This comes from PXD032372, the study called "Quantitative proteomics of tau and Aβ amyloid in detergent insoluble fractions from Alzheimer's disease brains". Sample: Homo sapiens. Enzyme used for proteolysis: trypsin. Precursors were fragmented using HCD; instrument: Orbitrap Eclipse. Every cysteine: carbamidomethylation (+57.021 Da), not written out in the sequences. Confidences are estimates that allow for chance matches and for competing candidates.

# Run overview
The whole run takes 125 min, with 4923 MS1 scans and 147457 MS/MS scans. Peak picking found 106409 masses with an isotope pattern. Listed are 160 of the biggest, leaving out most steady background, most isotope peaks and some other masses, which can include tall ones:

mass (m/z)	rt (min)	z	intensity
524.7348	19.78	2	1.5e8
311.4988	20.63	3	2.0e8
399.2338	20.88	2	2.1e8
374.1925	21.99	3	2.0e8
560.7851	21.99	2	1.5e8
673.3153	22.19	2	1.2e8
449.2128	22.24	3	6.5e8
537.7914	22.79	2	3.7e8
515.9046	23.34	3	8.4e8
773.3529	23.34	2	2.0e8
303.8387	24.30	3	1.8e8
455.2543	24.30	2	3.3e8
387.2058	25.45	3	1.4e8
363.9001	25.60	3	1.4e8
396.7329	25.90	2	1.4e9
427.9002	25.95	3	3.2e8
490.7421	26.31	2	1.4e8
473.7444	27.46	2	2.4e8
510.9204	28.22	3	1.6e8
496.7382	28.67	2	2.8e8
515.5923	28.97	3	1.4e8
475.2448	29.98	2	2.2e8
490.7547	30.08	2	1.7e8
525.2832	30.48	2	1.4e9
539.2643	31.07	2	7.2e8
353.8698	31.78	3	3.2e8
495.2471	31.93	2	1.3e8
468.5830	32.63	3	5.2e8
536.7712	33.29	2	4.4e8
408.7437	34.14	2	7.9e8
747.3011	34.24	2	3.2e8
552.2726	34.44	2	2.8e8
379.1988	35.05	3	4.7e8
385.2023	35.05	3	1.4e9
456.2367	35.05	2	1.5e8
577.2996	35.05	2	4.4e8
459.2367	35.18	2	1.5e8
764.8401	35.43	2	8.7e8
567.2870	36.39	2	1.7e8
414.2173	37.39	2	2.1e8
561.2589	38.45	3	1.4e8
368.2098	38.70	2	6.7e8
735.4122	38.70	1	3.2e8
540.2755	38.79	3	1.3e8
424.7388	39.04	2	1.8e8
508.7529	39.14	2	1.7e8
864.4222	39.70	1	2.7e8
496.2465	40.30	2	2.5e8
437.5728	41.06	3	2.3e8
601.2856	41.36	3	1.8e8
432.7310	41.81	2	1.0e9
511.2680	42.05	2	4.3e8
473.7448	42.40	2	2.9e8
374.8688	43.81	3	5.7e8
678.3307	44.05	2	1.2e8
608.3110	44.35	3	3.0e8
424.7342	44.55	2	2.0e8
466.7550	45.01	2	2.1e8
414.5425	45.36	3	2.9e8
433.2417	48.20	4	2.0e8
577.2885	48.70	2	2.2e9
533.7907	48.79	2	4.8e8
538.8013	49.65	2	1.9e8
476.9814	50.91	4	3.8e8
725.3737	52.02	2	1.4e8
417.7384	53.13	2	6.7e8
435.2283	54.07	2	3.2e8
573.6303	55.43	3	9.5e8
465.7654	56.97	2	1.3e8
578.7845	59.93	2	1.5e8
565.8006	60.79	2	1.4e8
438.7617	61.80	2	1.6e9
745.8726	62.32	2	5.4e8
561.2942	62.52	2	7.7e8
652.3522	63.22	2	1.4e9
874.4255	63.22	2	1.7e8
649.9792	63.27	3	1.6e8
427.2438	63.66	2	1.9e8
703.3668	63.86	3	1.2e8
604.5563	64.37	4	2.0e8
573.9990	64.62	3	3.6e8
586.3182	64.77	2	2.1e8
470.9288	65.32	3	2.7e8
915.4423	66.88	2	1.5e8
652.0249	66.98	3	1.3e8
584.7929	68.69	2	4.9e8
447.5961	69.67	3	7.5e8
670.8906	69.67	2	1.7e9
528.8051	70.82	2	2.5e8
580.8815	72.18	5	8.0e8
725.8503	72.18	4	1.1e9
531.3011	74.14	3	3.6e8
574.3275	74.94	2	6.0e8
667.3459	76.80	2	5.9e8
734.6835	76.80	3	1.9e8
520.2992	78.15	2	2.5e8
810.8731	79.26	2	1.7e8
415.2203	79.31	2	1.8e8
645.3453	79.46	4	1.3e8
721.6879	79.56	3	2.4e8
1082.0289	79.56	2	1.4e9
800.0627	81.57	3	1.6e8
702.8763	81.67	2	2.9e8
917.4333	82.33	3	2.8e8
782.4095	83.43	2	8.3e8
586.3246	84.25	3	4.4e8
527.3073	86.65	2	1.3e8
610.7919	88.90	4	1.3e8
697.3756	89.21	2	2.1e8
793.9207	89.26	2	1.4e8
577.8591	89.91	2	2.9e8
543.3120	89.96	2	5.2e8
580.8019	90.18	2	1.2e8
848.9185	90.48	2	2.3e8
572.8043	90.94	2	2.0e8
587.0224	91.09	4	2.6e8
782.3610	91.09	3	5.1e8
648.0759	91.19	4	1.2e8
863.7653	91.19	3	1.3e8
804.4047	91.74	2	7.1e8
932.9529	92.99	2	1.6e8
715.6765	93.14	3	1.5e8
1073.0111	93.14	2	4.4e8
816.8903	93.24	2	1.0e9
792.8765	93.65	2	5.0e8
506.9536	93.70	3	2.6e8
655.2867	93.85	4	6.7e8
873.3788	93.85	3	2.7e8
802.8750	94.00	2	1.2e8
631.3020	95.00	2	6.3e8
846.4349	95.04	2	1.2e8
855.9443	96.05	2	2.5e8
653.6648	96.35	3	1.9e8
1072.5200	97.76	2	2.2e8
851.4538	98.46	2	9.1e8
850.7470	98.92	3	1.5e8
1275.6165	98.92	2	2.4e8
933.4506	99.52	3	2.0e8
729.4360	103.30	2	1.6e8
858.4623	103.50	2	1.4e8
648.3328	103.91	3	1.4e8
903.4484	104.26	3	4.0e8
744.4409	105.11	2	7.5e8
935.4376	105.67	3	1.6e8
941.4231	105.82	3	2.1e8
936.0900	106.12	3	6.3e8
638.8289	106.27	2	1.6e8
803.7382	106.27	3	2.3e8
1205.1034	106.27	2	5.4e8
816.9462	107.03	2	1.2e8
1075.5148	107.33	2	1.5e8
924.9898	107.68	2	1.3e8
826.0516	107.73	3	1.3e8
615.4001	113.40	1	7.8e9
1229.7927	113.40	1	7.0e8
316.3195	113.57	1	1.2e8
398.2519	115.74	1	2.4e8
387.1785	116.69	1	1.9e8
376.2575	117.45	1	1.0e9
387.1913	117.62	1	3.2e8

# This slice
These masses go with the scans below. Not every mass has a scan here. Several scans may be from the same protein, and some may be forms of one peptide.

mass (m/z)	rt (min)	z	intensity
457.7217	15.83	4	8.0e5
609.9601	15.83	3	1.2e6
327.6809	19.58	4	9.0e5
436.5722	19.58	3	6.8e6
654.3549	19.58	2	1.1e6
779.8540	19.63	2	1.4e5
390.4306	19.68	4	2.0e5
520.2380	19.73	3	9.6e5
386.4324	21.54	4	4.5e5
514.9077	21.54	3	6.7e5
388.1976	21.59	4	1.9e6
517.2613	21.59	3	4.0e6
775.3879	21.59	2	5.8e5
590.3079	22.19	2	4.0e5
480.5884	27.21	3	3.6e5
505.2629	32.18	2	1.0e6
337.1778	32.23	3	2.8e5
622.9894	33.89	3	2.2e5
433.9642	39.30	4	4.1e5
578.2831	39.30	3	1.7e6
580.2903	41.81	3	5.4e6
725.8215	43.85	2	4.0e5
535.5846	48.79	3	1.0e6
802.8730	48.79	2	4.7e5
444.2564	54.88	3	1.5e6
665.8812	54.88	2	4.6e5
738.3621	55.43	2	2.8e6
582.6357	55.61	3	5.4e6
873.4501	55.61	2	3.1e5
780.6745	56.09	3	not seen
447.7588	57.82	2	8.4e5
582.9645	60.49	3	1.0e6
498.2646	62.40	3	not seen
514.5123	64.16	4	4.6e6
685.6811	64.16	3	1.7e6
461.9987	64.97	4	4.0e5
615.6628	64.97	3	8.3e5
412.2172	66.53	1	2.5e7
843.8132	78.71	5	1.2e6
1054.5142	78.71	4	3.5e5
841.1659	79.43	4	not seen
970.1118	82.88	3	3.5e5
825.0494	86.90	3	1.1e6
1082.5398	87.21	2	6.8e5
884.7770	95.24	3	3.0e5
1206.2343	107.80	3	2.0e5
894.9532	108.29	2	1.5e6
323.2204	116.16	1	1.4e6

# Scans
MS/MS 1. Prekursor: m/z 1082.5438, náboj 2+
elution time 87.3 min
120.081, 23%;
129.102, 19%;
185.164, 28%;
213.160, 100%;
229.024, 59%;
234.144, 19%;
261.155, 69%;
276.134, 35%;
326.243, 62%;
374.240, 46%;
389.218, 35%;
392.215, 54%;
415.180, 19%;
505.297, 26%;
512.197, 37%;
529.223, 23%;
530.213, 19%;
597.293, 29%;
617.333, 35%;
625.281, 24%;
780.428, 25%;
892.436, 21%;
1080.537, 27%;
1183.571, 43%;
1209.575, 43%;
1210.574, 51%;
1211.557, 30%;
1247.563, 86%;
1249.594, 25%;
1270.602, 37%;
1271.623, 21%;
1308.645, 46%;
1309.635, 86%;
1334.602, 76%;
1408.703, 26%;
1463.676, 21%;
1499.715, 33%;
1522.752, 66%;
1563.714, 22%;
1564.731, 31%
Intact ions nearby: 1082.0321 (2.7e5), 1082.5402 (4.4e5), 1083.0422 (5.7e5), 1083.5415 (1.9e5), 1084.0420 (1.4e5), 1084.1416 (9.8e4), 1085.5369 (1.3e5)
First choice: VLLFQTQSPEEM(ox)QGWINK
How sure: 0.99
From: PH and SEC7 domain-containing protein 3 (PSD3, Q9NYI0)
Fragment ions:
- 261.155: y(2)
- 374.240: y(3)
- 617.333: y(5)
- 892.436: y(7)
- 1247.563: y(10)
- 1334.602: y(11)
- 1563.714: y(13)
- 213.160: b(2)
- 326.243: b(3)
- 129.102: y(1)-H2O
- 1183.571: y(10)-CH4SO
- 1270.602: y(11)-CH4SO
- 1499.715: y(13)-CH4SO
- 185.164: a(2)
- 389.218: internal LFQ
- 120.081: imm F
- 1564.731: y(13) isotope
Further peaks fit a co-eluting peptide: LGEDNINVVEGNEQFISASK (2+), giving y(2) 234.144, y(4) 392.215, b(4) 415.180, y(5) 505.297, b(5) 529.223, y(7) 780.428, y(10) 1080.537, y(11) 1209.575, y(12) 1308.645

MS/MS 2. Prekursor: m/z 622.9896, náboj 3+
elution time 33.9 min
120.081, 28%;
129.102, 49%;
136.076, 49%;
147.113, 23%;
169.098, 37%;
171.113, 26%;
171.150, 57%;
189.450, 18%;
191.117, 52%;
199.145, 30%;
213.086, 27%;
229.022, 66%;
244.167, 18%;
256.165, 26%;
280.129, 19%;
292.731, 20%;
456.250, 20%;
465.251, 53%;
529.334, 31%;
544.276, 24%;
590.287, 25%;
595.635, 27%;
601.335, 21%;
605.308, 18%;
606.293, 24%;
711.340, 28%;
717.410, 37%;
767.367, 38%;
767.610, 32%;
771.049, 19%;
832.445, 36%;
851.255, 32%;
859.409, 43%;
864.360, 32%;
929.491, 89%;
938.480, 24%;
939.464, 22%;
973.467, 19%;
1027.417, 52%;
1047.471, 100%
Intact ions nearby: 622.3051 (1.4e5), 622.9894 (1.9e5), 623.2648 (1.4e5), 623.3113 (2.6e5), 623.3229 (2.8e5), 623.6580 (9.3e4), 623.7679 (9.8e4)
First choice: KSHSSPSLNPDTSPITAK
How sure: 0.90
From: PH and SEC7 domain-containing protein 3 (PSD3, Q9NYI0)
Fragment ions:
- 147.113: y(1)
- 529.334: y(5)
- 717.410: y(7)
- 832.445: y(8)
- 929.491: y(9)
- 465.251: y(9) 2+
- 711.340: b(7)
- 938.480: b(9)
- 129.102: y(1)-H2O
- 256.165: y(5)-H2O 2+
- 456.250: y(9)-H2O 2+
- 606.293: b(6)-H2O

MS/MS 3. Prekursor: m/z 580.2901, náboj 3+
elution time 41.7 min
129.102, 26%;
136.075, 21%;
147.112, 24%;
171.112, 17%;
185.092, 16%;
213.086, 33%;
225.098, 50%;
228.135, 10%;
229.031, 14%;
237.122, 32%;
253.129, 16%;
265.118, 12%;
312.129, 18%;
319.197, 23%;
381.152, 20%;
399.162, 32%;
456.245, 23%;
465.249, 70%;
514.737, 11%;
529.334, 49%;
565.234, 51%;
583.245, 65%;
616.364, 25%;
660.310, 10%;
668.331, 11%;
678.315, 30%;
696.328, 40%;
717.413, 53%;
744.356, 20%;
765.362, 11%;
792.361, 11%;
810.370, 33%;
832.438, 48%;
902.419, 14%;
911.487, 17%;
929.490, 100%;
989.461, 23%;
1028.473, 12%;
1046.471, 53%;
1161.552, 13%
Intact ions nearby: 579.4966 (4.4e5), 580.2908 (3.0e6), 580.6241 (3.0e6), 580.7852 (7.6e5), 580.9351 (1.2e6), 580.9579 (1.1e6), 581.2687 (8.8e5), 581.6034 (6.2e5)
Compared with scan 2, this peptide measures about 128.10 Da lighter. The peaks in common include scan 2's y(1), y(5), y(7), y(8), y(9) and y(9) 2+. Shifted by that mass: that scan's b(7) to 583.245 (b(6) here), b(9) to 810.370 (b(8) here).
First choice: SHSSPSLNPDTSPITAK
How sure: 0.99
From: PH and SEC7 domain-containing protein 3 (PSD3, Q9NYI0)
Fragment ions:
- 147.112: y(1)
- 319.197: y(3)
- 529.334: y(5)
- 616.364: y(6)
- 717.413: y(7)
- 832.438: y(8)
- 929.490: y(9)
- 465.249: y(9) 2+
- 225.098: b(2)
- 312.129: b(3)
- 399.162: b(4)
- 583.245: b(6)
- 696.328: b(7)
- 810.370: b(8)
- 129.102: y(1)-H2O
- 911.487: y(9)-H2O
- 456.245: y(9)-H2O 2+
- 381.152: b(4)-H2O
- 565.234: b(6)-H2O
- 678.315: b(7)-H2O
- 792.361: b(8)-H2O
- 668.331: a(7)
- 185.092: internal SP
- 213.086: internal PD
- 228.135: internal LN

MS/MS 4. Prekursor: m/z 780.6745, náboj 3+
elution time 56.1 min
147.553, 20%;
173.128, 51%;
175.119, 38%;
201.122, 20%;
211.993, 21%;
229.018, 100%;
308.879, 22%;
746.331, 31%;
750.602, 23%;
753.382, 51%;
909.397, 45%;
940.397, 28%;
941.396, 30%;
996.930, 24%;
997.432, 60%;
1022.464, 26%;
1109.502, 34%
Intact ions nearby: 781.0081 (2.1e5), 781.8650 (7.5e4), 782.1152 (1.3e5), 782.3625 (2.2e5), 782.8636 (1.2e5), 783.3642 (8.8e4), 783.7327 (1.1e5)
First choice: SLM(ox)LENTECHSIYEESPER
How sure: 0.90
From: WD repeat-containing protein 47 (WDR47, O94967)
Fragment ions:
- 175.119: y(1)
- 746.331: y(6)
- 909.397: y(7)
- 1022.464: y(8)
- 1109.502: y(9)
- 940.397: y(15) 2+
- 996.930: y(16) 2+
- 201.122: b(2)
- 173.128: a(2)

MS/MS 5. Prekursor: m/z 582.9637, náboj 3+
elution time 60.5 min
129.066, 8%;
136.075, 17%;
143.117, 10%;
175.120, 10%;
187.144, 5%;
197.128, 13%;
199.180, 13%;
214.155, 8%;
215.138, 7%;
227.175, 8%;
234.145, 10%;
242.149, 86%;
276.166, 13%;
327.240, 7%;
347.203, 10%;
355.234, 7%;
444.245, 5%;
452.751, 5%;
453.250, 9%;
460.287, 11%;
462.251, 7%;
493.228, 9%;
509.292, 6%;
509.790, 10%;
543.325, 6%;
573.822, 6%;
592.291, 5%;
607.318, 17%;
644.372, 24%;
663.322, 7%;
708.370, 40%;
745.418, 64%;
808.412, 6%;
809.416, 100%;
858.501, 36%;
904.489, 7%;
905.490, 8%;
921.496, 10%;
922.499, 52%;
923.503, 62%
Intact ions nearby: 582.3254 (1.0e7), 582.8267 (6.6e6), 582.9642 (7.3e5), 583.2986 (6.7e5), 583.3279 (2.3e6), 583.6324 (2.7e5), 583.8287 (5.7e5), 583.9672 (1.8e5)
First choice: AVAFHPAGGLYAVGSN(deam)SK
How sure: 0.35
From: WD repeat-containing protein 47 (WDR47, O94967), if the peptide is right
Fragment ions:
- 234.145: y(2)
- 493.228: y(5)
- 592.291: y(6)
- 663.322: y(7)
- 242.149: b(3)
- 808.412: b(9)
- 921.496: b(10)
- 143.117: a(2)
- 214.155: a(3)
- 136.075: imm Y

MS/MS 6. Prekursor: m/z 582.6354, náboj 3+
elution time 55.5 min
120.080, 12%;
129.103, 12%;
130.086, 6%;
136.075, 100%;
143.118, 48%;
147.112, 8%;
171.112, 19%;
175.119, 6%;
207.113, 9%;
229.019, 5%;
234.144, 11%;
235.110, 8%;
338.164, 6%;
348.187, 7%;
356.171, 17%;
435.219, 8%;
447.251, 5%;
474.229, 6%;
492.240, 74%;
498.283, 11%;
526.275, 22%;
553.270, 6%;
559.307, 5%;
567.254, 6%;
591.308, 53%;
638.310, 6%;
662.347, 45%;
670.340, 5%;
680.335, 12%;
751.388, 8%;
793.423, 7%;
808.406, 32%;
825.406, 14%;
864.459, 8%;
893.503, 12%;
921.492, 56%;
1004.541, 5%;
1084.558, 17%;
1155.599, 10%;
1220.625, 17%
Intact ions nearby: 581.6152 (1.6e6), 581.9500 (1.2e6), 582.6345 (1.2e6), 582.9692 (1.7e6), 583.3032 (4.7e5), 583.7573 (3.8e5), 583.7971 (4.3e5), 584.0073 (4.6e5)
First choice: AVAFHPAGGLYAVGSNSK
How sure: 0.99
From: WD repeat-containing protein 47 (WDR47, O94967)
Fragment ions:
- 147.112: y(1)
- 234.144: y(2)
- 348.187: y(3)
- 435.219: y(4)
- 492.240: y(5)
- 591.308: y(6)
- 662.347: y(7)
- 825.406: y(8)
- 1220.625: y(13)
- 171.112: b(2)
- 526.275: b(5)
- 751.388: b(8)
- 808.406: b(9)
- 921.492: b(10)
- 1084.558: b(11)
- 1155.599: b(12)
- 129.103: y(1)-H2O
- 130.086: y(1)-NH3
- 474.229: y(5)-H2O
- 670.340: y(14)-H2O 2+
- 143.118: a(2)
- 498.283: a(5)
- 893.503: a(10)
- 356.171: internal AFH
- 120.080: imm F
- 136.075: imm Y

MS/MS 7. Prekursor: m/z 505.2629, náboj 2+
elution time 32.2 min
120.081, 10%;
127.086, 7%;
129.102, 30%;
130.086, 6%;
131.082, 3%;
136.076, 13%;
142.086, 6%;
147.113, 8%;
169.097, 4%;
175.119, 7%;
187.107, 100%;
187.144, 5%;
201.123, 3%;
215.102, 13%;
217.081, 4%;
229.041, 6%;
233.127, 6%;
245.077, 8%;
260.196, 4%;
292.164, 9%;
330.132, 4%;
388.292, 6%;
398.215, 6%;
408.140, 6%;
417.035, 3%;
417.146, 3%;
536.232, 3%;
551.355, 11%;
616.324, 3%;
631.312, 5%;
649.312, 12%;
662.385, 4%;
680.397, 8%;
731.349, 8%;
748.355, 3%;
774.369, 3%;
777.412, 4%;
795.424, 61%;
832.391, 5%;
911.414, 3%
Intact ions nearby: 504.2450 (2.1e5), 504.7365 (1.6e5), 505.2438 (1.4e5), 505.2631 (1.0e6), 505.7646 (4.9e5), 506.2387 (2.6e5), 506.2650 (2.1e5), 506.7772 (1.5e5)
First choice: DVDEYKLK
How sure: 0.99
From: PH and SEC7 domain-containing protein 3 (PSD3, Q9NYI0)
Fragment ions:
- 147.113: y(1)
- 260.196: y(2)
- 388.292: y(3)
- 551.355: y(4)
- 680.397: y(5)
- 795.424: y(6)
- 398.215: y(6) 2+
- 215.102: b(2)
- 330.132: b(3)
- 129.102: y(1)-H2O
- 130.086: y(1)-NH3
- 662.385: y(5)-H2O
- 777.412: y(6)-H2O
- 187.107: a(2)
- 217.081: internal DE-CO
- 245.077: internal DE
- 292.164: internal YK
- 408.140: internal DEY
- 536.232: internal DEYK
- 136.076: imm Y

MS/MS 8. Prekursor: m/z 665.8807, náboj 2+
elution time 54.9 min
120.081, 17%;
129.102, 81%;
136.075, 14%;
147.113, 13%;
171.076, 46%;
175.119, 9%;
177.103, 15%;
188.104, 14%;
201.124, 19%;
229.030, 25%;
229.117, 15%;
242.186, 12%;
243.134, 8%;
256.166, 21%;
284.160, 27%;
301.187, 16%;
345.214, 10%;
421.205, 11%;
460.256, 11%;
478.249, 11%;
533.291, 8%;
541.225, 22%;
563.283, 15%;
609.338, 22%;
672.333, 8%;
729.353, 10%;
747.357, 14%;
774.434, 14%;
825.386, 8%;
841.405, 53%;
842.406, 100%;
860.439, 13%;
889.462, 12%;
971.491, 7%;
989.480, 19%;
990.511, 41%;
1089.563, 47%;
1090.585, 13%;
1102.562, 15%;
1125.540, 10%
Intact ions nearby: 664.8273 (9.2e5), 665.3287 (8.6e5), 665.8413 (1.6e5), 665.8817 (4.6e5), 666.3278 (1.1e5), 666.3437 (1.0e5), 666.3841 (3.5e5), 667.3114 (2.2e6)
First choice: IKVTDLQGDLTK
How sure: 0.99
From: WD repeat-containing protein 47 (WDR47, O94967)
Fragment ions:
- 147.113: y(1)
- 533.291: y(5)
- 774.434: y(7)
- 889.462: y(8)
- 990.511: y(9)
- 609.338: y(11) 2+
- 242.186: b(2)
- 129.102: y(1)-H2O

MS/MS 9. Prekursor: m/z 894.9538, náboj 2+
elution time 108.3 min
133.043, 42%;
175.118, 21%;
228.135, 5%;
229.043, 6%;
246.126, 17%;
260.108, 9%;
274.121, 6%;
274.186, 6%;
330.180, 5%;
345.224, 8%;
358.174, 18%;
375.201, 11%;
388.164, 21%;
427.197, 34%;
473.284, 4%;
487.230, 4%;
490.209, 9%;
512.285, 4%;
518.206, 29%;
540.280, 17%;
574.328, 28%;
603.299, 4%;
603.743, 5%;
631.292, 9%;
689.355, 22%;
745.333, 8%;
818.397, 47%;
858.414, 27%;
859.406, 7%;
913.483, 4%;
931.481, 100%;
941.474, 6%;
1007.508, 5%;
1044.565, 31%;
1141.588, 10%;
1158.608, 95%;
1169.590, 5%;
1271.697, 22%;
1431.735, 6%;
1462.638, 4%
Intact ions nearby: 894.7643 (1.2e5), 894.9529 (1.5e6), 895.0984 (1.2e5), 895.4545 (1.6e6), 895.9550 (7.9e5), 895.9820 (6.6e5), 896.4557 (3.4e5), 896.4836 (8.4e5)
First choice: (pyro)-QFVCINILEDTQAVR
How sure: 0.99
From: WD repeat-containing protein 47 (WDR47, O94967)
Fragment ions:
- 175.118: y(1)
- 274.186: y(2)
- 345.224: y(3)
- 473.284: y(4)
- 574.328: y(5)
- 689.355: y(6)
- 818.397: y(7)
- 931.481: y(8)
- 1044.565: y(9)
- 1158.608: y(10)
- 1271.697: y(11)
- 1431.735: y(12)
- 358.174: b(3)
- 518.206: b(4)
- 631.292: b(5)
- 745.333: b(6)
- 858.414: b(7)
- 1141.588: y(10)-NH3
- 330.180: a(3)
- 490.209: a(4)
- 228.135: internal IN
- 246.126: internal CI-CO
- 260.108: internal VC
- 274.121: internal CI
- 388.164: internal CIN
- 487.230: internal VCIN
- 133.043: imm C(cam)

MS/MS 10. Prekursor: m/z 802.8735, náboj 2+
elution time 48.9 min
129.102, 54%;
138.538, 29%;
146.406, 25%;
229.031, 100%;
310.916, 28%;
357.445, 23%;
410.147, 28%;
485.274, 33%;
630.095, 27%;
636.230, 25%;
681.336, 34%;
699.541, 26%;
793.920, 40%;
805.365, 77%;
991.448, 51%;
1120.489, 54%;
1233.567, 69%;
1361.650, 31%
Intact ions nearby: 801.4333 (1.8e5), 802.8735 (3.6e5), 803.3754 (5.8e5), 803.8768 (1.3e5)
First choice: NEKLEWAVDDEEK
How sure: 0.90
From: PH and SEC7 domain-containing protein 3 (PSD3, Q9NYI0)
Fragment ions:
- 805.365: y(7)
- 991.448: y(8)
- 1120.489: y(9)
- 1233.567: y(10)
- 1361.650: y(11)
- 681.336: y(11) 2+
- 485.274: b(4)
- 129.102: y(1)-H2O

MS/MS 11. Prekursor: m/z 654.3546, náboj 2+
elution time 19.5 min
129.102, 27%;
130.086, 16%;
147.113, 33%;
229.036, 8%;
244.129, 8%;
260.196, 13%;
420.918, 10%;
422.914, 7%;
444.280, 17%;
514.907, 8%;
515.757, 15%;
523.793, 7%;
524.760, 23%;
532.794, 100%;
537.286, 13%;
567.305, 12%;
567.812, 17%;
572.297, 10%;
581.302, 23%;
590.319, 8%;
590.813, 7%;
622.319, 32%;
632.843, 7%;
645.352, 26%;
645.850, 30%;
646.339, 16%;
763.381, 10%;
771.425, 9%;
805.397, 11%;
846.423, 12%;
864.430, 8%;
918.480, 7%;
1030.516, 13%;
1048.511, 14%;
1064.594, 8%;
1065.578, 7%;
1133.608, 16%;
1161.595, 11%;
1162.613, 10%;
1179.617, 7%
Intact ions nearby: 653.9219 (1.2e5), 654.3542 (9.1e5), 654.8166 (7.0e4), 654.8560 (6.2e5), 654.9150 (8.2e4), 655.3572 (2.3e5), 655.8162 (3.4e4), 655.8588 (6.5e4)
First choice: KDHRPETPSIK
How sure: 0.99
From: PH and SEC7 domain-containing protein 3 (PSD3, Q9NYI0)
Fragment ions:
- 147.113: y(1)
- 260.196: y(2)
- 444.280: y(4)
- 771.425: y(7)
- 532.794: y(9) 2+
- 1179.617: y(10)
- 244.129: b(2)
- 537.286: b(4)
- 763.381: b(6)
- 864.430: b(7)
- 1048.511: b(9)
- 524.760: b(9) 2+
- 1161.595: b(10)
- 581.302: b(10) 2+
- 129.102: y(1)-H2O
- 130.086: y(1)-NH3
- 523.793: y(9)-H2O 2+
- 846.423: b(7)-H2O
- 515.757: b(9)-H2O 2+
- 572.297: b(10)-H2O 2+
- 1133.608: a(10)
- 645.352: precursor-H2O 2+
- 645.850: precursor-H2O 2+ isotope

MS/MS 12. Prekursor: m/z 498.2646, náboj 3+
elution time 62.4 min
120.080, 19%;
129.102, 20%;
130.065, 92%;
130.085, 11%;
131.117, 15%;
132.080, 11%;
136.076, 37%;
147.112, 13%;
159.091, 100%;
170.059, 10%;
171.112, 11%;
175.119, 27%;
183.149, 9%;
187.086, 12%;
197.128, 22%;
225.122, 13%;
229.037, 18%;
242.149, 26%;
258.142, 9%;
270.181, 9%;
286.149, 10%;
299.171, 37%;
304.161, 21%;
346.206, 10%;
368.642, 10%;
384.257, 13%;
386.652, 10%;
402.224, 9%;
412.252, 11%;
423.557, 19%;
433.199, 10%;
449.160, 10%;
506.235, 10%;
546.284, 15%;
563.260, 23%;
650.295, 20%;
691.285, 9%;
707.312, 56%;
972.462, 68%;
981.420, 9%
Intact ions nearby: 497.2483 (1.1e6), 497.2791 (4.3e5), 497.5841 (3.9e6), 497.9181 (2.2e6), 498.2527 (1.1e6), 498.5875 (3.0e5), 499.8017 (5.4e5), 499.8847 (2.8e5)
First choice: (pyro)-QLPIM(ox)VVGEHKDK
How sure: 0.45
From: WD repeat-containing protein 47 (WDR47, O94967), if the peptide is right
Fragment ions:
- 147.112: y(1)
- 423.557: y(11) 3+
- 225.122: b(2)
- 129.102: y(1)-H2O
- 130.085: y(1)-NH3
- 304.161: b(3)-H2O
- 197.128: a(2)
Further peaks fit a co-eluting peptide: LQGIVSWGSGCAQK (3+), giving b(2) 242.149, b(3) 299.171, y(3) 346.206, b(4) 412.252, y(5) 563.260, y(6) 650.295, y(7) 707.312

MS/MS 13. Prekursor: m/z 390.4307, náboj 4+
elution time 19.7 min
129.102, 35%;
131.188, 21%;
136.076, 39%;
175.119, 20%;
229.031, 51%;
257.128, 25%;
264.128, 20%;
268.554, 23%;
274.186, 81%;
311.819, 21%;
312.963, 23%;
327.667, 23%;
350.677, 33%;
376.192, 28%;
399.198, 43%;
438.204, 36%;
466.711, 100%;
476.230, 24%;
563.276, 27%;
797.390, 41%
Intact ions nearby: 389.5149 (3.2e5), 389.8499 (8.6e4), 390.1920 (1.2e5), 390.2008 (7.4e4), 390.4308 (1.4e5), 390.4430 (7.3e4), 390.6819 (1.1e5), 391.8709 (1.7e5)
First choice: M(ox)VQSYHPHSSDVR
How sure: 0.99
From: WD repeat-containing protein 47 (WDR47, O94967)
Fragment ions:
- 175.119: y(1)
- 274.186: y(2)
- 563.276: y(5)
- 797.390: y(7)
- 399.198: y(7) 2+
- 438.204: y(11) 3+
- 136.076: imm Y

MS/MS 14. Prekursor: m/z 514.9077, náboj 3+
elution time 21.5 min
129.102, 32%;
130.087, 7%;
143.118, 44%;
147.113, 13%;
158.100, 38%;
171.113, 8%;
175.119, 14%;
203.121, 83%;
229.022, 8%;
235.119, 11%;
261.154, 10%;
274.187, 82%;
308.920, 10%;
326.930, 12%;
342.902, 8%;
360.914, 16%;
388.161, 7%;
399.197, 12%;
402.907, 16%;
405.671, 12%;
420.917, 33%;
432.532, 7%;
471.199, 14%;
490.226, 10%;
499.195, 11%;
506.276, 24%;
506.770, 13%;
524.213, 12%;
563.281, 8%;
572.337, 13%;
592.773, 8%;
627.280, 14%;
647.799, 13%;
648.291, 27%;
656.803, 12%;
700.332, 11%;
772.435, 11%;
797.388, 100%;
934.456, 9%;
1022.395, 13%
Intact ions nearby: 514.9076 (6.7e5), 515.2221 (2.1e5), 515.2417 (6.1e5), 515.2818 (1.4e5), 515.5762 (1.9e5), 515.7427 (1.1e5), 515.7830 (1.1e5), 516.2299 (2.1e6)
Compared with scan 13, this peptide measures about 15.99 Da lighter. The peaks in common include scan 13's y(1), y(2), y(5), y(7) and y(7) 2+.
First choice: MVQSYHPHSSDVR
How sure: 0.99
From: WD repeat-containing protein 47 (WDR47, O94967)
Fragment ions:
- 175.119: y(1)
- 274.187: y(2)
- 563.281: y(5)
- 700.332: y(6)
- 797.388: y(7)
- 399.197: y(7) 2+
- 934.456: y(8)
- 592.773: y(10) 2+
- 656.803: y(11) 2+
- 647.799: y(11)-H2O 2+
- 648.291: y(11)-NH3 2+
- 203.121: a(2)
- 235.119: internal HP
- 388.161: internal SYH
- 524.213: internal PHSSD

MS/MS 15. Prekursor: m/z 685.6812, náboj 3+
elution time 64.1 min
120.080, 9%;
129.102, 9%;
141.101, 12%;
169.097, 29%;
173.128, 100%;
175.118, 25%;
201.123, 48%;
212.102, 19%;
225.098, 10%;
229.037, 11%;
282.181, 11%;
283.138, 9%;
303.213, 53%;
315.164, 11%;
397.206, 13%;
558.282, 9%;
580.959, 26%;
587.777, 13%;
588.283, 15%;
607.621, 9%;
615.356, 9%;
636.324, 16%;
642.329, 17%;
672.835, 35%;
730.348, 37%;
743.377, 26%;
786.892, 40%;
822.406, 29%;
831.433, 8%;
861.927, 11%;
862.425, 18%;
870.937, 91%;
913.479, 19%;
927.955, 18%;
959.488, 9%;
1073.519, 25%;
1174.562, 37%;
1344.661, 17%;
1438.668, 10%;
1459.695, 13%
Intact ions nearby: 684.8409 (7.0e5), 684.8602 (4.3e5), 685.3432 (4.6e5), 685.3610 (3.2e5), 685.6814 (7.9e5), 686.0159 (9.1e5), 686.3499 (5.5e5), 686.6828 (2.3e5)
First choice: SLNPALDGLTCGLTSHDKR
How sure: 0.99
From: WD repeat-containing protein 47 (WDR47, O94967)
Fragment ions:
- 175.118: y(1)
- 303.213: y(2)
- 642.329: y(5)
- 743.377: y(6)
- 913.479: y(8)
- 1073.519: y(9)
- 1174.562: y(10)
- 587.777: y(10) 2+
- 1344.661: y(12)
- 672.835: y(12) 2+
- 1459.695: y(13)
- 730.348: y(13) 2+
- 786.892: y(14) 2+
- 822.406: y(15) 2+
- 870.937: y(16) 2+
- 580.959: y(16) 3+
- 927.955: y(17) 2+
- 201.123: b(2)
- 315.164: b(3)
- 861.927: y(16)-H2O 2+
- 862.425: y(16)-NH3 2+
- 173.128: a(2)
- 141.101: internal PA-CO
- 169.097: internal PA
- 212.102: internal NP
- 225.098: internal SH
- 282.181: internal PAL
- 283.138: internal NPA
- 397.206: internal PALD
- 588.283: y(10) 2+ isotope

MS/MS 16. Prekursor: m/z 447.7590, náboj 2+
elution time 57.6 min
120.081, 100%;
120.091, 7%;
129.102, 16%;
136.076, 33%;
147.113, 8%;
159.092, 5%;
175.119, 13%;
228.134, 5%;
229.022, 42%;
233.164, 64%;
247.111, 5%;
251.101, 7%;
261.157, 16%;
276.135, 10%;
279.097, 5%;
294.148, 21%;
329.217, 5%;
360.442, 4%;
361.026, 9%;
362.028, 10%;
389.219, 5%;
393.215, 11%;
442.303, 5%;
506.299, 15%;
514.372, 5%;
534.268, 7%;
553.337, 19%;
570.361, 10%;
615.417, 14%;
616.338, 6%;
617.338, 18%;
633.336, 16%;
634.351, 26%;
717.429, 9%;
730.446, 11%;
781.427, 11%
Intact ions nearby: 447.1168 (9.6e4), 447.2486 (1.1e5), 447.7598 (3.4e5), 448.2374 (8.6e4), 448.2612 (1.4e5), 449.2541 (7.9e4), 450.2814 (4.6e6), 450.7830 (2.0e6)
First choice: LFQLVM(ox)K
How sure: 0.99
From: WD repeat-containing protein 47 (WDR47, O94967)
Fragment ions:
- 147.113: y(1)
- 294.148: y(2)
- 393.215: y(3)
- 506.299: y(4)
- 634.351: y(5)
- 781.427: y(6)
- 261.157: b(2)
- 389.219: b(3)
- 129.102: y(1)-H2O
- 276.135: y(2)-H2O
- 329.217: y(3)-CH4SO
- 442.303: y(4)-CH4SO
- 570.361: y(5)-CH4SO
- 617.338: y(5)-NH3
- 717.429: y(6)-CH4SO
- 233.164: a(2)
- 247.111: internal VM(ox)
- 120.081: imm F

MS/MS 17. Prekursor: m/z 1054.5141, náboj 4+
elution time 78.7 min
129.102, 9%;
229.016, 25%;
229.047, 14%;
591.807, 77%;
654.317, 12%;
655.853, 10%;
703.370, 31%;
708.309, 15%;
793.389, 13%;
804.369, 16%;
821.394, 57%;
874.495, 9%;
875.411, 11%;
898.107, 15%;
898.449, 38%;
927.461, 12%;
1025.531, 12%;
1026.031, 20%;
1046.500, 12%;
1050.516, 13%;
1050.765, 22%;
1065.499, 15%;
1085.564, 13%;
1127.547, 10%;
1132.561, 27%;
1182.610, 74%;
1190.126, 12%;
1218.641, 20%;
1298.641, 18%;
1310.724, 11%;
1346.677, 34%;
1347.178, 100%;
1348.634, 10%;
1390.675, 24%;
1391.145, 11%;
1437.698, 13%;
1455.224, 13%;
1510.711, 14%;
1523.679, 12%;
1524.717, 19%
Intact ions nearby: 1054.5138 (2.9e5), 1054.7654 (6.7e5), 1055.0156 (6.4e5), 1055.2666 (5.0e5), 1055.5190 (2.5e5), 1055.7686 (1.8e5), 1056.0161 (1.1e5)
First choice: NPGSTNHIPFLEESPCGSQISSEHSVIKPPLGDSPGSLSR
How sure: 0.90
From: WD repeat-containing protein 47 (WDR47, O94967)
Fragment ions:
- 703.370: y(7)
- 875.411: y(9)
- 1085.564: y(11)
- 1182.610: y(12)
- 591.807: y(12) 2+
- 1310.724: y(13)
- 655.853: y(13) 2+
- 1025.531: y(20) 2+
- 1346.677: y(26) 2+
- 898.107: y(26) 3+
- 708.309: b(7)
- 821.394: b(8)
- 1065.499: b(10)
- 654.317: b(12) 2+
- 1510.711: y(29)-NH3 2+
- 804.369: b(8)-NH3
- 793.389: a(8)
- 898.449: y(26) 3+ isotope
- 1026.031: y(20) 2+ isotope
- 1347.178: y(26) 2+ isotope

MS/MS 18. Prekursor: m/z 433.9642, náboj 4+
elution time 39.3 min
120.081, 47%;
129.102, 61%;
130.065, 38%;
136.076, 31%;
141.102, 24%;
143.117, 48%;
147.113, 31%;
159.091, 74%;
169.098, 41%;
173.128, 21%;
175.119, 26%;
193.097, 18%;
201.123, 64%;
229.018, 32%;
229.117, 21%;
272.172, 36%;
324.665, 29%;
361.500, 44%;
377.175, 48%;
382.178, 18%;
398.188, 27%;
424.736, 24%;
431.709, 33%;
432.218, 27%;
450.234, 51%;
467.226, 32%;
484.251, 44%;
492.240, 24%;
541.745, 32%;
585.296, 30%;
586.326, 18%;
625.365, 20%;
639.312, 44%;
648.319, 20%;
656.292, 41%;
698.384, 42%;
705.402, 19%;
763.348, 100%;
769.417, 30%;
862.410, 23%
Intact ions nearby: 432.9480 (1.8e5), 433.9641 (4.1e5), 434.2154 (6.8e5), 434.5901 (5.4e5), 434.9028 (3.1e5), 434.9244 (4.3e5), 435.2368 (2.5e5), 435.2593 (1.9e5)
First choice: NEKLEWAVDDEEKK
How sure: 0.90
From: PH and SEC7 domain-containing protein 3 (PSD3, Q9NYI0)
Fragment ions:
- 147.113: y(1)
- 648.319: y(5)
- 324.665: y(5) 2+
- 763.348: y(6)
- 382.178: y(6) 2+
- 862.410: y(7)
- 431.709: y(7) 2+
- 467.226: y(8) 2+
- 129.102: y(1)-H2O
- 656.292: b(11)-H2O 2+
- 159.091: imm W

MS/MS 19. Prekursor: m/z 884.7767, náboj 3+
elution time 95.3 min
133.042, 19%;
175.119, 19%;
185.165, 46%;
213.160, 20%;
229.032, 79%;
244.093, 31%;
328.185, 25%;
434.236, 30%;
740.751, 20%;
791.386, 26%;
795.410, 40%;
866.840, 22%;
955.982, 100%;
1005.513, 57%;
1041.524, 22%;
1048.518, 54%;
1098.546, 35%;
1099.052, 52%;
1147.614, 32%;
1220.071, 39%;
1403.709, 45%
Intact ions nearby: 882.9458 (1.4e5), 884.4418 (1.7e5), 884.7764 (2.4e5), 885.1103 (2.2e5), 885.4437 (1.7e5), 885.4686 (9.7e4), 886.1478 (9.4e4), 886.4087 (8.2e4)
First choice: VLDQDAVSSFSVQQVEKELDTASR with an M+1 precursor
How sure: 0.99
From: PH and SEC7 domain-containing protein 3 (PSD3, Q9NYI0)
Fragment ions:
- 175.119: y(1)
- 434.236: y(4)
- 791.386: y(7)
- 1048.518: y(9)
- 1147.614: y(10)
- 1403.709: y(12)
- 795.410: y(14) 2+
- 955.982: y(17) 2+
- 1005.513: y(18) 2+
- 1098.546: y(20) 2+
- 1220.071: y(22) 2+
- 213.160: b(2)
- 328.185: b(3)
- 185.165: a(2)
- 244.093: internal DQ
- 1099.052: y(20) 2+ isotope

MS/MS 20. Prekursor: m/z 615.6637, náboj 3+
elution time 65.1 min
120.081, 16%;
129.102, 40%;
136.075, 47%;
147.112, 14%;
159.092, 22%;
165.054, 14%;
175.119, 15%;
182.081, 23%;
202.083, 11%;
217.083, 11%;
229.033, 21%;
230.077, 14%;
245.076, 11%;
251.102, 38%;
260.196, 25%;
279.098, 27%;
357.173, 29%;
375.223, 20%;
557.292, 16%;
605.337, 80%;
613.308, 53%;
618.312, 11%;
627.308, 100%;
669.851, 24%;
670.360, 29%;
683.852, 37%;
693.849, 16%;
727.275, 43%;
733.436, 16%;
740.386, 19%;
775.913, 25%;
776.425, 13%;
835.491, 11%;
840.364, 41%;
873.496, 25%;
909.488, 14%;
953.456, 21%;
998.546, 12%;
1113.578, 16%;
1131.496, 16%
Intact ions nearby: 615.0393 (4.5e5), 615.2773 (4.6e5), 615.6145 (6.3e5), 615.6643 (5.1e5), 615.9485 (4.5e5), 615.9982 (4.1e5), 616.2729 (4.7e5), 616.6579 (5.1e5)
First choice: GQGLHALSGHTGHILALY
How sure: 0.85
From: WD repeat-containing protein 47 (WDR47, O94967)
Fragment ions:
- 182.081: y(1)
- 627.308: b(13) 2+
- 683.852: b(14) 2+
- 775.913: b(16) 2+
- 136.075: imm Y

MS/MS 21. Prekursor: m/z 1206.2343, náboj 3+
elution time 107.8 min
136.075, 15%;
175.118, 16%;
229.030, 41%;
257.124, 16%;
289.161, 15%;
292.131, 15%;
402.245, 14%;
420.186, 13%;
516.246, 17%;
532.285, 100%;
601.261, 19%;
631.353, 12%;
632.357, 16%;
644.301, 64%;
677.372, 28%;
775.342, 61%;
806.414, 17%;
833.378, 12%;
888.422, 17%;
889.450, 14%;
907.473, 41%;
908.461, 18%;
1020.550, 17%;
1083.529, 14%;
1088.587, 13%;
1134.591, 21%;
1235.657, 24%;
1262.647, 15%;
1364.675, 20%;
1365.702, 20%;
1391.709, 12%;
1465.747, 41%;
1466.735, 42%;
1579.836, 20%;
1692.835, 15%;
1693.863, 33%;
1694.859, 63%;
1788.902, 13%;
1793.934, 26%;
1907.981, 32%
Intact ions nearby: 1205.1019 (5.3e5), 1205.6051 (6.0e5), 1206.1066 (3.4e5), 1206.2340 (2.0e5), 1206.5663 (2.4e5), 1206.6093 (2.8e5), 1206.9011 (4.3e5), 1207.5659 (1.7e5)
First choice: (pyro)-QIYQQMLLEGGVNQEDGPDQQQNLTEQFLNR
How sure: 0.90
From: WD repeat-containing protein 47 (WDR47, O94967)
Fragment ions:
- 175.118: y(1)
- 289.161: y(2)
- 402.245: y(3)
- 677.372: y(5)
- 806.414: y(6)
- 907.473: y(7)
- 1020.550: y(8)
- 1134.591: y(9)
- 1262.647: y(10)
- 516.246: b(4)
- 644.301: b(5)
- 775.342: b(6)
- 888.422: b(7)
- 532.285: y(4)-NH3
- 889.450: y(7)-H2O
- 257.124: internal QQ
- 292.131: internal YQ
- 420.186: internal YQQ
- 136.075: imm Y

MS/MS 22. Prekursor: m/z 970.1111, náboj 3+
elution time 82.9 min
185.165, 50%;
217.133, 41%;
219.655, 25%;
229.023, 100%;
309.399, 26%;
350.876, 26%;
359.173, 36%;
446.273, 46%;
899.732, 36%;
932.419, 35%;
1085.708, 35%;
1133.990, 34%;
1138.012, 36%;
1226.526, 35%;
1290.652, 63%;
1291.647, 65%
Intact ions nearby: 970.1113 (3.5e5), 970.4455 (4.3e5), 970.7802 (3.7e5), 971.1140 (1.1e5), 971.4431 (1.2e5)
First choice: VLPFNAETCNATGPDLEFSM(ox)HDGTIR
How sure: 0.60
From: WD repeat-containing protein 47 (WDR47, O94967), if the peptide is right
Fragment ions:
- 446.273: y(4)
- 932.419: y(8)
- 1133.990: y(20) 2+
- 1226.526: y(22) 2+
- 185.165: a(2)
- 359.173: internal PFN

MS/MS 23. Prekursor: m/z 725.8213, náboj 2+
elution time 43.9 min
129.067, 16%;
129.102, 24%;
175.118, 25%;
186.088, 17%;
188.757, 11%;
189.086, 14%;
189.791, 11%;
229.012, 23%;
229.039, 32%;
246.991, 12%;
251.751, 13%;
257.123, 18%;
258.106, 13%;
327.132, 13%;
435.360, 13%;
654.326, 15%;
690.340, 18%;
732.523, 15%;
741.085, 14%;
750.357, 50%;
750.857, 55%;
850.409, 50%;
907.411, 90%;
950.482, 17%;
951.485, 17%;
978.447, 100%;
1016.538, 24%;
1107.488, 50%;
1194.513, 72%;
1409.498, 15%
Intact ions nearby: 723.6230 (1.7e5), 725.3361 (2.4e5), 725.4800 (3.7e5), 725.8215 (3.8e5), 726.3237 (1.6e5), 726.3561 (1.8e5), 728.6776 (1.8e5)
First choice: AGQSEAGCCLLER
How sure: 0.99
From: Kelch-like protein 26 (KLHL26, Q53HC5)
Fragment ions:
- 175.118: y(1)
- 907.411: y(7)
- 978.447: y(8)
- 1107.488: y(9)
- 1194.513: y(10)
- 129.067: b(2)
- 257.123: b(3)
- 327.132: b(4)-NH3
- 186.088: internal GQ
- 258.106: internal EAG

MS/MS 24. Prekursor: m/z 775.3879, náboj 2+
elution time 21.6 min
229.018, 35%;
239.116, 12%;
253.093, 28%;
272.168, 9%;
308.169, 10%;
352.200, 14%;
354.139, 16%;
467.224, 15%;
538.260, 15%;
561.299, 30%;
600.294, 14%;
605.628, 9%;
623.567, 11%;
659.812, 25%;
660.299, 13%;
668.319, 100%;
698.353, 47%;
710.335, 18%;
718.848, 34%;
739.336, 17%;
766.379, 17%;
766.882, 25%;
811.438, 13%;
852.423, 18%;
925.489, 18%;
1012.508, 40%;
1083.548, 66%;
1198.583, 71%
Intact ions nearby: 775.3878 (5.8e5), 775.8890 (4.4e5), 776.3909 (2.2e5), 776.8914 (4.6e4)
First choice: LTHDASNIHTSTPR
How sure: 0.99
From: WD repeat-containing protein 47 (WDR47, O94967)
Fragment ions:
- 272.168: y(2)
- 561.299: y(5)
- 698.353: y(6)
- 811.438: y(7)
- 925.489: y(8)
- 1012.508: y(9)
- 1083.548: y(10)
- 1198.583: y(11)
- 668.319: y(12) 2+
- 718.848: y(13) 2+
- 352.200: b(3)
- 467.224: b(4)
- 538.260: b(5)
- 739.336: b(7)
- 852.423: b(8)
- 659.812: y(12)-NH3 2+
- 710.335: y(13)-NH3 2+
- 766.379: precursor-H2O 2+
- 766.882: precursor-NH3 2+
- 253.093: internal HD
- 354.139: internal THD

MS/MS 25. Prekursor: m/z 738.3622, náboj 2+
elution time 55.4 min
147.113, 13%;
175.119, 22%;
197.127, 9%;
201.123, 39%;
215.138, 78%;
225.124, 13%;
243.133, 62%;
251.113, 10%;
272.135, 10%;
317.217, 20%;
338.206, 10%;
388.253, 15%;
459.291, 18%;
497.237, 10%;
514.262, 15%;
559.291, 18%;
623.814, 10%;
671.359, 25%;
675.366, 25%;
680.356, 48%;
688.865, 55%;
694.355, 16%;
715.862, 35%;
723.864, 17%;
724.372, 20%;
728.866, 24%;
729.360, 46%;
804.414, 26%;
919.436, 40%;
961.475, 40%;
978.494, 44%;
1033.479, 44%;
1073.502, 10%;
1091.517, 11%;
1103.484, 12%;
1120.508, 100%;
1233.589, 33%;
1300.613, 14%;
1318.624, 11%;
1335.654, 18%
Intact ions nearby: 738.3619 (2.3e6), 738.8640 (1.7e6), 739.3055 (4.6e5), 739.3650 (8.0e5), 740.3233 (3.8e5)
First choice: ELLSNDESEAAGLK
How sure: 0.99
From: PH and SEC7 domain-containing protein 3 (PSD3, Q9NYI0)
Fragment ions:
- 147.113: y(1)
- 317.217: y(3)
- 388.253: y(4)
- 459.291: y(5)
- 675.366: y(7)
- 804.414: y(8)
- 919.436: y(9)
- 1033.479: y(10)
- 1120.508: y(11)
- 1233.589: y(12)
- 243.133: b(2)
- 1103.484: y(11)-NH3
- 225.124: b(2)-H2O
- 338.206: b(3)-H2O
- 215.138: a(2)
- 729.360: precursor-H2O 2+
- 201.123: internal LS

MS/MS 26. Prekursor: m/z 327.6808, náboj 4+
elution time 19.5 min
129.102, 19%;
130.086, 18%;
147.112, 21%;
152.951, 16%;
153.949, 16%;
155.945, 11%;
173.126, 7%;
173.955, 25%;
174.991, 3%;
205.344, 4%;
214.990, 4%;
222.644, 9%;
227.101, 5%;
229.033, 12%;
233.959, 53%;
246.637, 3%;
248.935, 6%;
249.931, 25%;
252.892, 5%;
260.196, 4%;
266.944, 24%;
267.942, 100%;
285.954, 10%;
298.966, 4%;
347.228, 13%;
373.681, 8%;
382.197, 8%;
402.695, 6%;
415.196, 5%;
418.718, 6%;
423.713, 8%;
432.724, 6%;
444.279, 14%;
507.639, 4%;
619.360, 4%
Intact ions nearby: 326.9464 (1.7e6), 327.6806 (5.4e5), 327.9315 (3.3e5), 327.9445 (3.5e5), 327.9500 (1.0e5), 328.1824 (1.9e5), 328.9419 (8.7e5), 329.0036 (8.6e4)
Same neutral mass as scan 11, in a different charge state and at about the same time. The peaks in common include that scan's y(1), y(2) and y(4).
First choice: KDHRPETPSIK
How sure: 0.99
From: PH and SEC7 domain-containing protein 3 (PSD3, Q9NYI0)
Fragment ions:
- 147.112: y(1)
- 260.196: y(2)
- 347.228: y(3)
- 444.279: y(4)
- 222.644: y(4) 2+
- 382.197: b(6) 2+
- 129.102: y(1)-H2O
- 130.086: y(1)-NH3
- 227.101: b(2)-NH3
- 373.681: b(6)-NH3 2+
- 423.713: b(7)-H2O 2+

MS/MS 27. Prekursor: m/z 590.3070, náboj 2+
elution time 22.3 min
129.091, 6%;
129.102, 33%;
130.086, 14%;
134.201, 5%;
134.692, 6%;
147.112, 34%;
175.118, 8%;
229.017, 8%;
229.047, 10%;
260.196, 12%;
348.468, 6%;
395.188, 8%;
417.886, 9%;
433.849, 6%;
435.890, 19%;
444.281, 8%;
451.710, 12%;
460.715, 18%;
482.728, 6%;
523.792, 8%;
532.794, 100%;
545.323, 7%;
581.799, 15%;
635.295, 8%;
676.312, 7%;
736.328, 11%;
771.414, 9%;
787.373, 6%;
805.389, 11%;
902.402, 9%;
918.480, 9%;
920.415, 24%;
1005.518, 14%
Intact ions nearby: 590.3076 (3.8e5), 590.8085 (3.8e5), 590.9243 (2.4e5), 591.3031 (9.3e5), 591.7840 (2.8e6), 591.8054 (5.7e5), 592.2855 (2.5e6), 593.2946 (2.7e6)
Against scan 26, this peptide measures about 128.09 Da lighter. Recurring here: that scan's y(1), y(2) and y(4).
First choice: DHRPETPSIK
How sure: 0.99
From: PH and SEC7 domain-containing protein 3 (PSD3, Q9NYI0)
Fragment ions:
- 147.112: y(1)
- 260.196: y(2)
- 444.281: y(4)
- 545.323: y(5)
- 771.414: y(7)
- 532.794: y(9) 2+
- 635.295: b(5)
- 736.328: b(6)
- 920.415: b(8)
- 460.715: b(8) 2+
- 129.102: y(1)-H2O
- 130.086: y(1)-NH3
- 523.792: y(9)-H2O 2+
- 902.402: b(8)-H2O
- 451.710: b(8)-H2O 2+
- 581.799: precursor-NH3 2+

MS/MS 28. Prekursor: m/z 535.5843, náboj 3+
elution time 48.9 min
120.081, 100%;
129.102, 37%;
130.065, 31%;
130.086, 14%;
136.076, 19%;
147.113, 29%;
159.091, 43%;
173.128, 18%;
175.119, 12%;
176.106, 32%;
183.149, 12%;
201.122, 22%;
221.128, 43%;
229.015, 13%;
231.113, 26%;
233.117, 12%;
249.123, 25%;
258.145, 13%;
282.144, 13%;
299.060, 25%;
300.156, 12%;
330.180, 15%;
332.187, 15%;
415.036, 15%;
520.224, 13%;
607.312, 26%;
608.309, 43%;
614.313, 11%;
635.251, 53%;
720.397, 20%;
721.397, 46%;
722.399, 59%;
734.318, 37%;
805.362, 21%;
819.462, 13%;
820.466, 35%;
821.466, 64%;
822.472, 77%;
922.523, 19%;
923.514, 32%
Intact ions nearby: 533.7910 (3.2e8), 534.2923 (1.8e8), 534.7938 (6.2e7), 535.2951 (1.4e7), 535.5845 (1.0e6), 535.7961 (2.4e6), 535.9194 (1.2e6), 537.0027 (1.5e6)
Compared with scan 18, this peptide measures about 128.10 Da lighter. Recurring here: scan 18's y(1). Shifted by that mass: that scan's y(5) to 520.224 (y(4) here), y(6) to 635.251 (y(5) here), y(7) to 734.318 (y(6) here).
First choice: NEKLEWAVDDEEK
How sure: 0.99
From: PH and SEC7 domain-containing protein 3 (PSD3, Q9NYI0)
Fragment ions:
- 147.113: y(1)
- 520.224: y(4)
- 635.251: y(5)
- 734.318: y(6)
- 805.362: y(7)
- 614.313: b(5)
- 129.102: y(1)-H2O
- 130.086: y(1)-NH3
- 258.145: y(2)-H2O
- 159.091: imm W

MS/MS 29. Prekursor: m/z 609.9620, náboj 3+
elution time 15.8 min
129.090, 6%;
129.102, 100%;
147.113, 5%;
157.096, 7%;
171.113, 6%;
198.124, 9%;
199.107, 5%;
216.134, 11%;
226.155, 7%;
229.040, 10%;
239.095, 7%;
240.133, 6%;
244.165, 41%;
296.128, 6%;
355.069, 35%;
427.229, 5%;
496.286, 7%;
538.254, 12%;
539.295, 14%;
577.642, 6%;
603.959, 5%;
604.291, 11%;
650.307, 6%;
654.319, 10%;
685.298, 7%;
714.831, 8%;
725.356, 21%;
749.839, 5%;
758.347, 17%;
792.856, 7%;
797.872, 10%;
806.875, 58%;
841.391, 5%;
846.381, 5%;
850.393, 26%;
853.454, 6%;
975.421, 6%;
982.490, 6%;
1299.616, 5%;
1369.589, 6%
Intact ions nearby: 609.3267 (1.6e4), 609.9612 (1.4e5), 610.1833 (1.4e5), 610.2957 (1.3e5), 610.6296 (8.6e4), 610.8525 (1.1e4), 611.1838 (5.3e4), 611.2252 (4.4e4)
First choice: KSPSESTEEKAN(deam)GTHPK
How sure: 0.99
From: PH and SEC7 domain-containing protein 3 (PSD3, Q9NYI0)
Fragment ions:
- 147.113: y(1)
- 244.165: y(2)
- 539.295: y(5)
- 654.319: y(6)
- 725.356: y(7)
- 853.454: y(8)
- 427.229: y(8) 2+
- 982.490: y(9)
- 1299.616: y(12)
- 650.307: y(12) 2+
- 714.831: y(13) 2+
- 758.347: y(14) 2+
- 806.875: y(15) 2+
- 538.254: y(15) 3+
- 850.393: y(16) 2+
- 216.134: b(2)
- 157.096: b(3) 2+
- 846.381: b(8)
- 975.421: b(9)
- 792.856: b(15) 2+
- 841.391: b(16) 2+
- 129.102: y(1)-H2O
- 226.155: y(2)-H2O
- 749.839: y(14)-NH3 2+
- 797.872: y(15)-H2O 2+
- 198.124: b(2)-H2O
- 199.107: b(2)-NH3
- 603.959: precursor-H2O 3+
- 604.291: precursor-NH3 3+

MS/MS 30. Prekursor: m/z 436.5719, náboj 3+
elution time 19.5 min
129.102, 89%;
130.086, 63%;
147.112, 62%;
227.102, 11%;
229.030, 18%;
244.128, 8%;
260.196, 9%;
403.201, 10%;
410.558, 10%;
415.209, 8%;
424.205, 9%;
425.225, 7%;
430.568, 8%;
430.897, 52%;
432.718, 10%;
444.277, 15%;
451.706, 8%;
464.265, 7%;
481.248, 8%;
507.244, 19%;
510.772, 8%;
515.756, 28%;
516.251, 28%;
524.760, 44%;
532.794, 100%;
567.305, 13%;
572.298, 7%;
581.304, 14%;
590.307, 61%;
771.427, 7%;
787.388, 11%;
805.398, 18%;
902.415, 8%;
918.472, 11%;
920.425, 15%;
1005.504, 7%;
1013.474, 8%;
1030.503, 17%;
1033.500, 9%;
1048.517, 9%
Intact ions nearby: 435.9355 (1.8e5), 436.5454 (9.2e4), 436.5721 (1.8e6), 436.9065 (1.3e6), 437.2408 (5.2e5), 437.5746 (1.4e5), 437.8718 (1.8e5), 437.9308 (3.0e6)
Same neutral mass as scan 26, in a different charge state and at about the same time. Recurring here: that scan's y(1), y(2) and y(4).
First choice: KDHRPETPSIK
How sure: 0.99
From: PH and SEC7 domain-containing protein 3 (PSD3, Q9NYI0)
Fragment ions:
- 147.112: y(1)
- 260.196: y(2)
- 444.277: y(4)
- 771.427: y(7)
- 464.265: y(8) 2+
- 532.794: y(9) 2+
- 590.307: y(10) 2+
- 244.128: b(2)
- 432.718: b(7) 2+
- 481.248: b(8) 2+
- 1048.517: b(9)
- 524.760: b(9) 2+
- 581.304: b(10) 2+
- 129.102: y(1)-H2O
- 130.086: y(1)-NH3
- 227.102: b(2)-NH3
- 424.205: b(7)-NH3 2+
- 1030.503: b(9)-H2O
- 515.756: b(9)-H2O 2+
- 516.251: b(9)-NH3 2+
- 572.298: b(10)-H2O 2+
- 430.568: precursor-H2O 3+
- 430.897: precursor-NH3 3+

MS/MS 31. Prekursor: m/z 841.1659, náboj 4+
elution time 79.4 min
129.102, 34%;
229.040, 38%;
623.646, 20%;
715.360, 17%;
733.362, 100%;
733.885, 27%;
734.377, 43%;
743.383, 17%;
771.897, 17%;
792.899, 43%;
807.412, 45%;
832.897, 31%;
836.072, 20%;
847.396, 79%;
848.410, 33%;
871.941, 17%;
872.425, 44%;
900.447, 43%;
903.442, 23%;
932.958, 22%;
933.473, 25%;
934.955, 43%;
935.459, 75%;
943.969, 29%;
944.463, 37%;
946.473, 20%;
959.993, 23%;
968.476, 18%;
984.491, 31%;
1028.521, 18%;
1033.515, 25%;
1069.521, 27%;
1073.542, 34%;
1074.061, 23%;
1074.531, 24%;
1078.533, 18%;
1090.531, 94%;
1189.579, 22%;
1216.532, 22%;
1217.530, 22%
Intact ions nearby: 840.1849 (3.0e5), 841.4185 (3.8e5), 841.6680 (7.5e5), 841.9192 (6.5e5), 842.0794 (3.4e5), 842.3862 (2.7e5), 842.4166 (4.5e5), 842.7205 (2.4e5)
First choice: KGAVCVQEPSCPLASLGSSAVTCHSAGSVGFLK
How sure: 0.60
From: PH and SEC7 domain-containing protein 3 (PSD3, Q9NYI0), if the peptide is right
Fragment ions:
- 832.897: y(17) 2+
- 932.958: y(19) 2+
- 968.476: y(20) 2+
- 1073.542: y(22) 2+
- 743.383: b(7)
- 872.425: b(8)
- 1216.532: b(11)
- 129.102: y(1)-H2O
- 1217.530: b(11) isotope

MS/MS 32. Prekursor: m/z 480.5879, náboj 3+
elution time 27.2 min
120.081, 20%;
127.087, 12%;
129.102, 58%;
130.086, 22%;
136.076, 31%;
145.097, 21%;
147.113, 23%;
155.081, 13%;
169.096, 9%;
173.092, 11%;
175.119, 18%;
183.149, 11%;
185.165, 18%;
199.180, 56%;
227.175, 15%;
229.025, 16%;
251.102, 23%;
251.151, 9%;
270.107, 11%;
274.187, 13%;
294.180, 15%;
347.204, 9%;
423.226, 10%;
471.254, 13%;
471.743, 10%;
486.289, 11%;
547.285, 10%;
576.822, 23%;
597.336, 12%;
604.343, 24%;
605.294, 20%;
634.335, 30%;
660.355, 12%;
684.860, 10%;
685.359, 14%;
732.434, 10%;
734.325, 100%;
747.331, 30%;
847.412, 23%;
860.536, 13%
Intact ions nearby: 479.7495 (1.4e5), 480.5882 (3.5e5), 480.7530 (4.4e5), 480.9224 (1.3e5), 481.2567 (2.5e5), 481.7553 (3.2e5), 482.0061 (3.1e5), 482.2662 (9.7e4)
First choice: ATDYEKKPNVFK
How sure: 0.99
From: PH and SEC7 domain-containing protein 3 (PSD3, Q9NYI0)
Fragment ions:
- 147.113: y(1)
- 294.180: y(2)
- 604.343: y(5)
- 732.434: y(6)
- 860.536: y(7)
- 576.822: y(9) 2+
- 634.335: y(10) 2+
- 423.226: y(10) 3+
- 684.860: y(11) 2+
- 173.092: b(2)
- 129.102: y(1)-H2O
- 130.086: y(1)-NH3
- 486.289: y(8)-H2O 2+
- 155.081: b(2)-H2O
- 270.107: b(3)-H2O
- 145.097: a(2)
- 120.081: imm F
- 136.076: imm Y
- 685.359: y(11) 2+ isotope

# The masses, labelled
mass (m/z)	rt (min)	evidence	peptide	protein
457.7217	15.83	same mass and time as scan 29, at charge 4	KSPSESTEEKAN(deam)GTHPK	PSD3
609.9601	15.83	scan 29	KSPSESTEEKAN(deam)GTHPK	PSD3
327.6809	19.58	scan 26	KDHRPETPSIK	PSD3
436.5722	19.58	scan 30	KDHRPETPSIK	PSD3
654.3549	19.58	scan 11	KDHRPETPSIK	PSD3
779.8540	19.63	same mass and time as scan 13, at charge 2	M(ox)VQSYHPHSSDVR	WDR47
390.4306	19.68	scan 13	M(ox)VQSYHPHSSDVR	WDR47
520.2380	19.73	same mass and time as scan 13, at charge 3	M(ox)VQSYHPHSSDVR	WDR47
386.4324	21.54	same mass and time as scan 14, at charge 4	MVQSYHPHSSDVR	WDR47
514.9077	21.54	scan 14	MVQSYHPHSSDVR	WDR47
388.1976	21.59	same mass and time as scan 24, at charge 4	LTHDASNIHTSTPR	WDR47
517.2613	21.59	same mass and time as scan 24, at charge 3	LTHDASNIHTSTPR	WDR47
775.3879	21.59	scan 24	LTHDASNIHTSTPR	WDR47
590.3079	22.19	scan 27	DHRPETPSIK	PSD3
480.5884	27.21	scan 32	ATDYEKKPNVFK	PSD3
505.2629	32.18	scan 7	DVDEYKLK	PSD3
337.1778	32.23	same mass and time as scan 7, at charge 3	DVDEYKLK	PSD3
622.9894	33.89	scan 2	KSHSSPSLNPDTSPITAK	PSD3
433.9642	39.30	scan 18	NEKLEWAVDDEEKK	PSD3
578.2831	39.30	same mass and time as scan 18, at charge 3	NEKLEWAVDDEEKK	PSD3
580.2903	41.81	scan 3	SHSSPSLNPDTSPITAK	PSD3
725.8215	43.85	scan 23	AGQSEAGCCLLER	KLHL26
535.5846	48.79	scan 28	NEKLEWAVDDEEK	PSD3
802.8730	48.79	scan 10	NEKLEWAVDDEEK	PSD3
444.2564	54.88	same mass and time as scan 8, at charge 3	IKVTDLQGDLTK	WDR47
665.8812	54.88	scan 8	IKVTDLQGDLTK	WDR47
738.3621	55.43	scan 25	ELLSNDESEAAGLK	PSD3
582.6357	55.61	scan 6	AVAFHPAGGLYAVGSNSK	WDR47
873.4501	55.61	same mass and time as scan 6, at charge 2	AVAFHPAGGLYAVGSNSK	WDR47
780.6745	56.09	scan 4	SLM(ox)LENTECHSIYEESPER	WDR47
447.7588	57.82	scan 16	LFQLVM(ox)K	WDR47
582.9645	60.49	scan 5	AVAFHPAGGLYAVGSN(deam)SK (only a guess)	WDR47, if the peptide is right
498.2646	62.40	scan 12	(pyro)-QLPIM(ox)VVGEHKDK (only a guess)	WDR47, if the peptide is right
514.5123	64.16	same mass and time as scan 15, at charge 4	SLNPALDGLTCGLTSHDKR	WDR47
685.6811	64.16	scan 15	SLNPALDGLTCGLTSHDKR	WDR47
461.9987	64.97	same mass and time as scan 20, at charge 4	GQGLHALSGHTGHILALY	WDR47
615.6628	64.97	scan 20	GQGLHALSGHTGHILALY	WDR47
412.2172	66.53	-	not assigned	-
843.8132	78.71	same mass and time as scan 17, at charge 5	NPGSTNHIPFLEESPCGSQISSEHSVIKPPLGDSPGSLSR	WDR47
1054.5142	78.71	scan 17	NPGSTNHIPFLEESPCGSQISSEHSVIKPPLGDSPGSLSR	WDR47
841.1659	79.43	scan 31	KGAVCVQEPSCPLASLGSSAVTCHSAGSVGFLK (uncertain)	PSD3, if the peptide is right
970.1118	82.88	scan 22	VLPFNAETCNATGPDLEFSM(ox)HDGTIR (uncertain)	WDR47, if the peptide is right
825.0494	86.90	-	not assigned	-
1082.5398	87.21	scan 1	VLLFQTQSPEEM(ox)QGWINK	PSD3
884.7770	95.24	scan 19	VLDQDAVSSFSVQQVEKELDTASR with an M+1 precursor	PSD3
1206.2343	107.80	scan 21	(pyro)-QIYQQMLLEGGVNQEDGPDQQQNLTEQFLNR	WDR47
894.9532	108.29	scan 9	(pyro)-QFVCINILEDTQAVR	WDR47
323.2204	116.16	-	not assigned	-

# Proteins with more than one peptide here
- Scans 1, 2, 3, 7, 10, 11, 18, 19, 25, 26, 27, 28, 29, 30 and 32: 12 peptides of PH and SEC7 domain-containing protein 3 (PSD3, Q9NYI0). These scans cover residues 155-178, 733-763, 856-867, 875-892, 963-970, 994-1025 and 1034-1044 of its 1048 residues. Scan 31 may belong here too.
- Scans 4, 6, 8, 9, 13, 14, 15, 16, 17, 20, 21 and 24: 11 peptides of WD repeat-containing protein 47 (WDR47, O94967). These scans cover residues 194-200, 312-330, 359-377, 448-478, 531-584, 596-628, 745-762, 834-846 and 866-877 of its 919 residues. Scans 5, 12 and 22 may belong here too.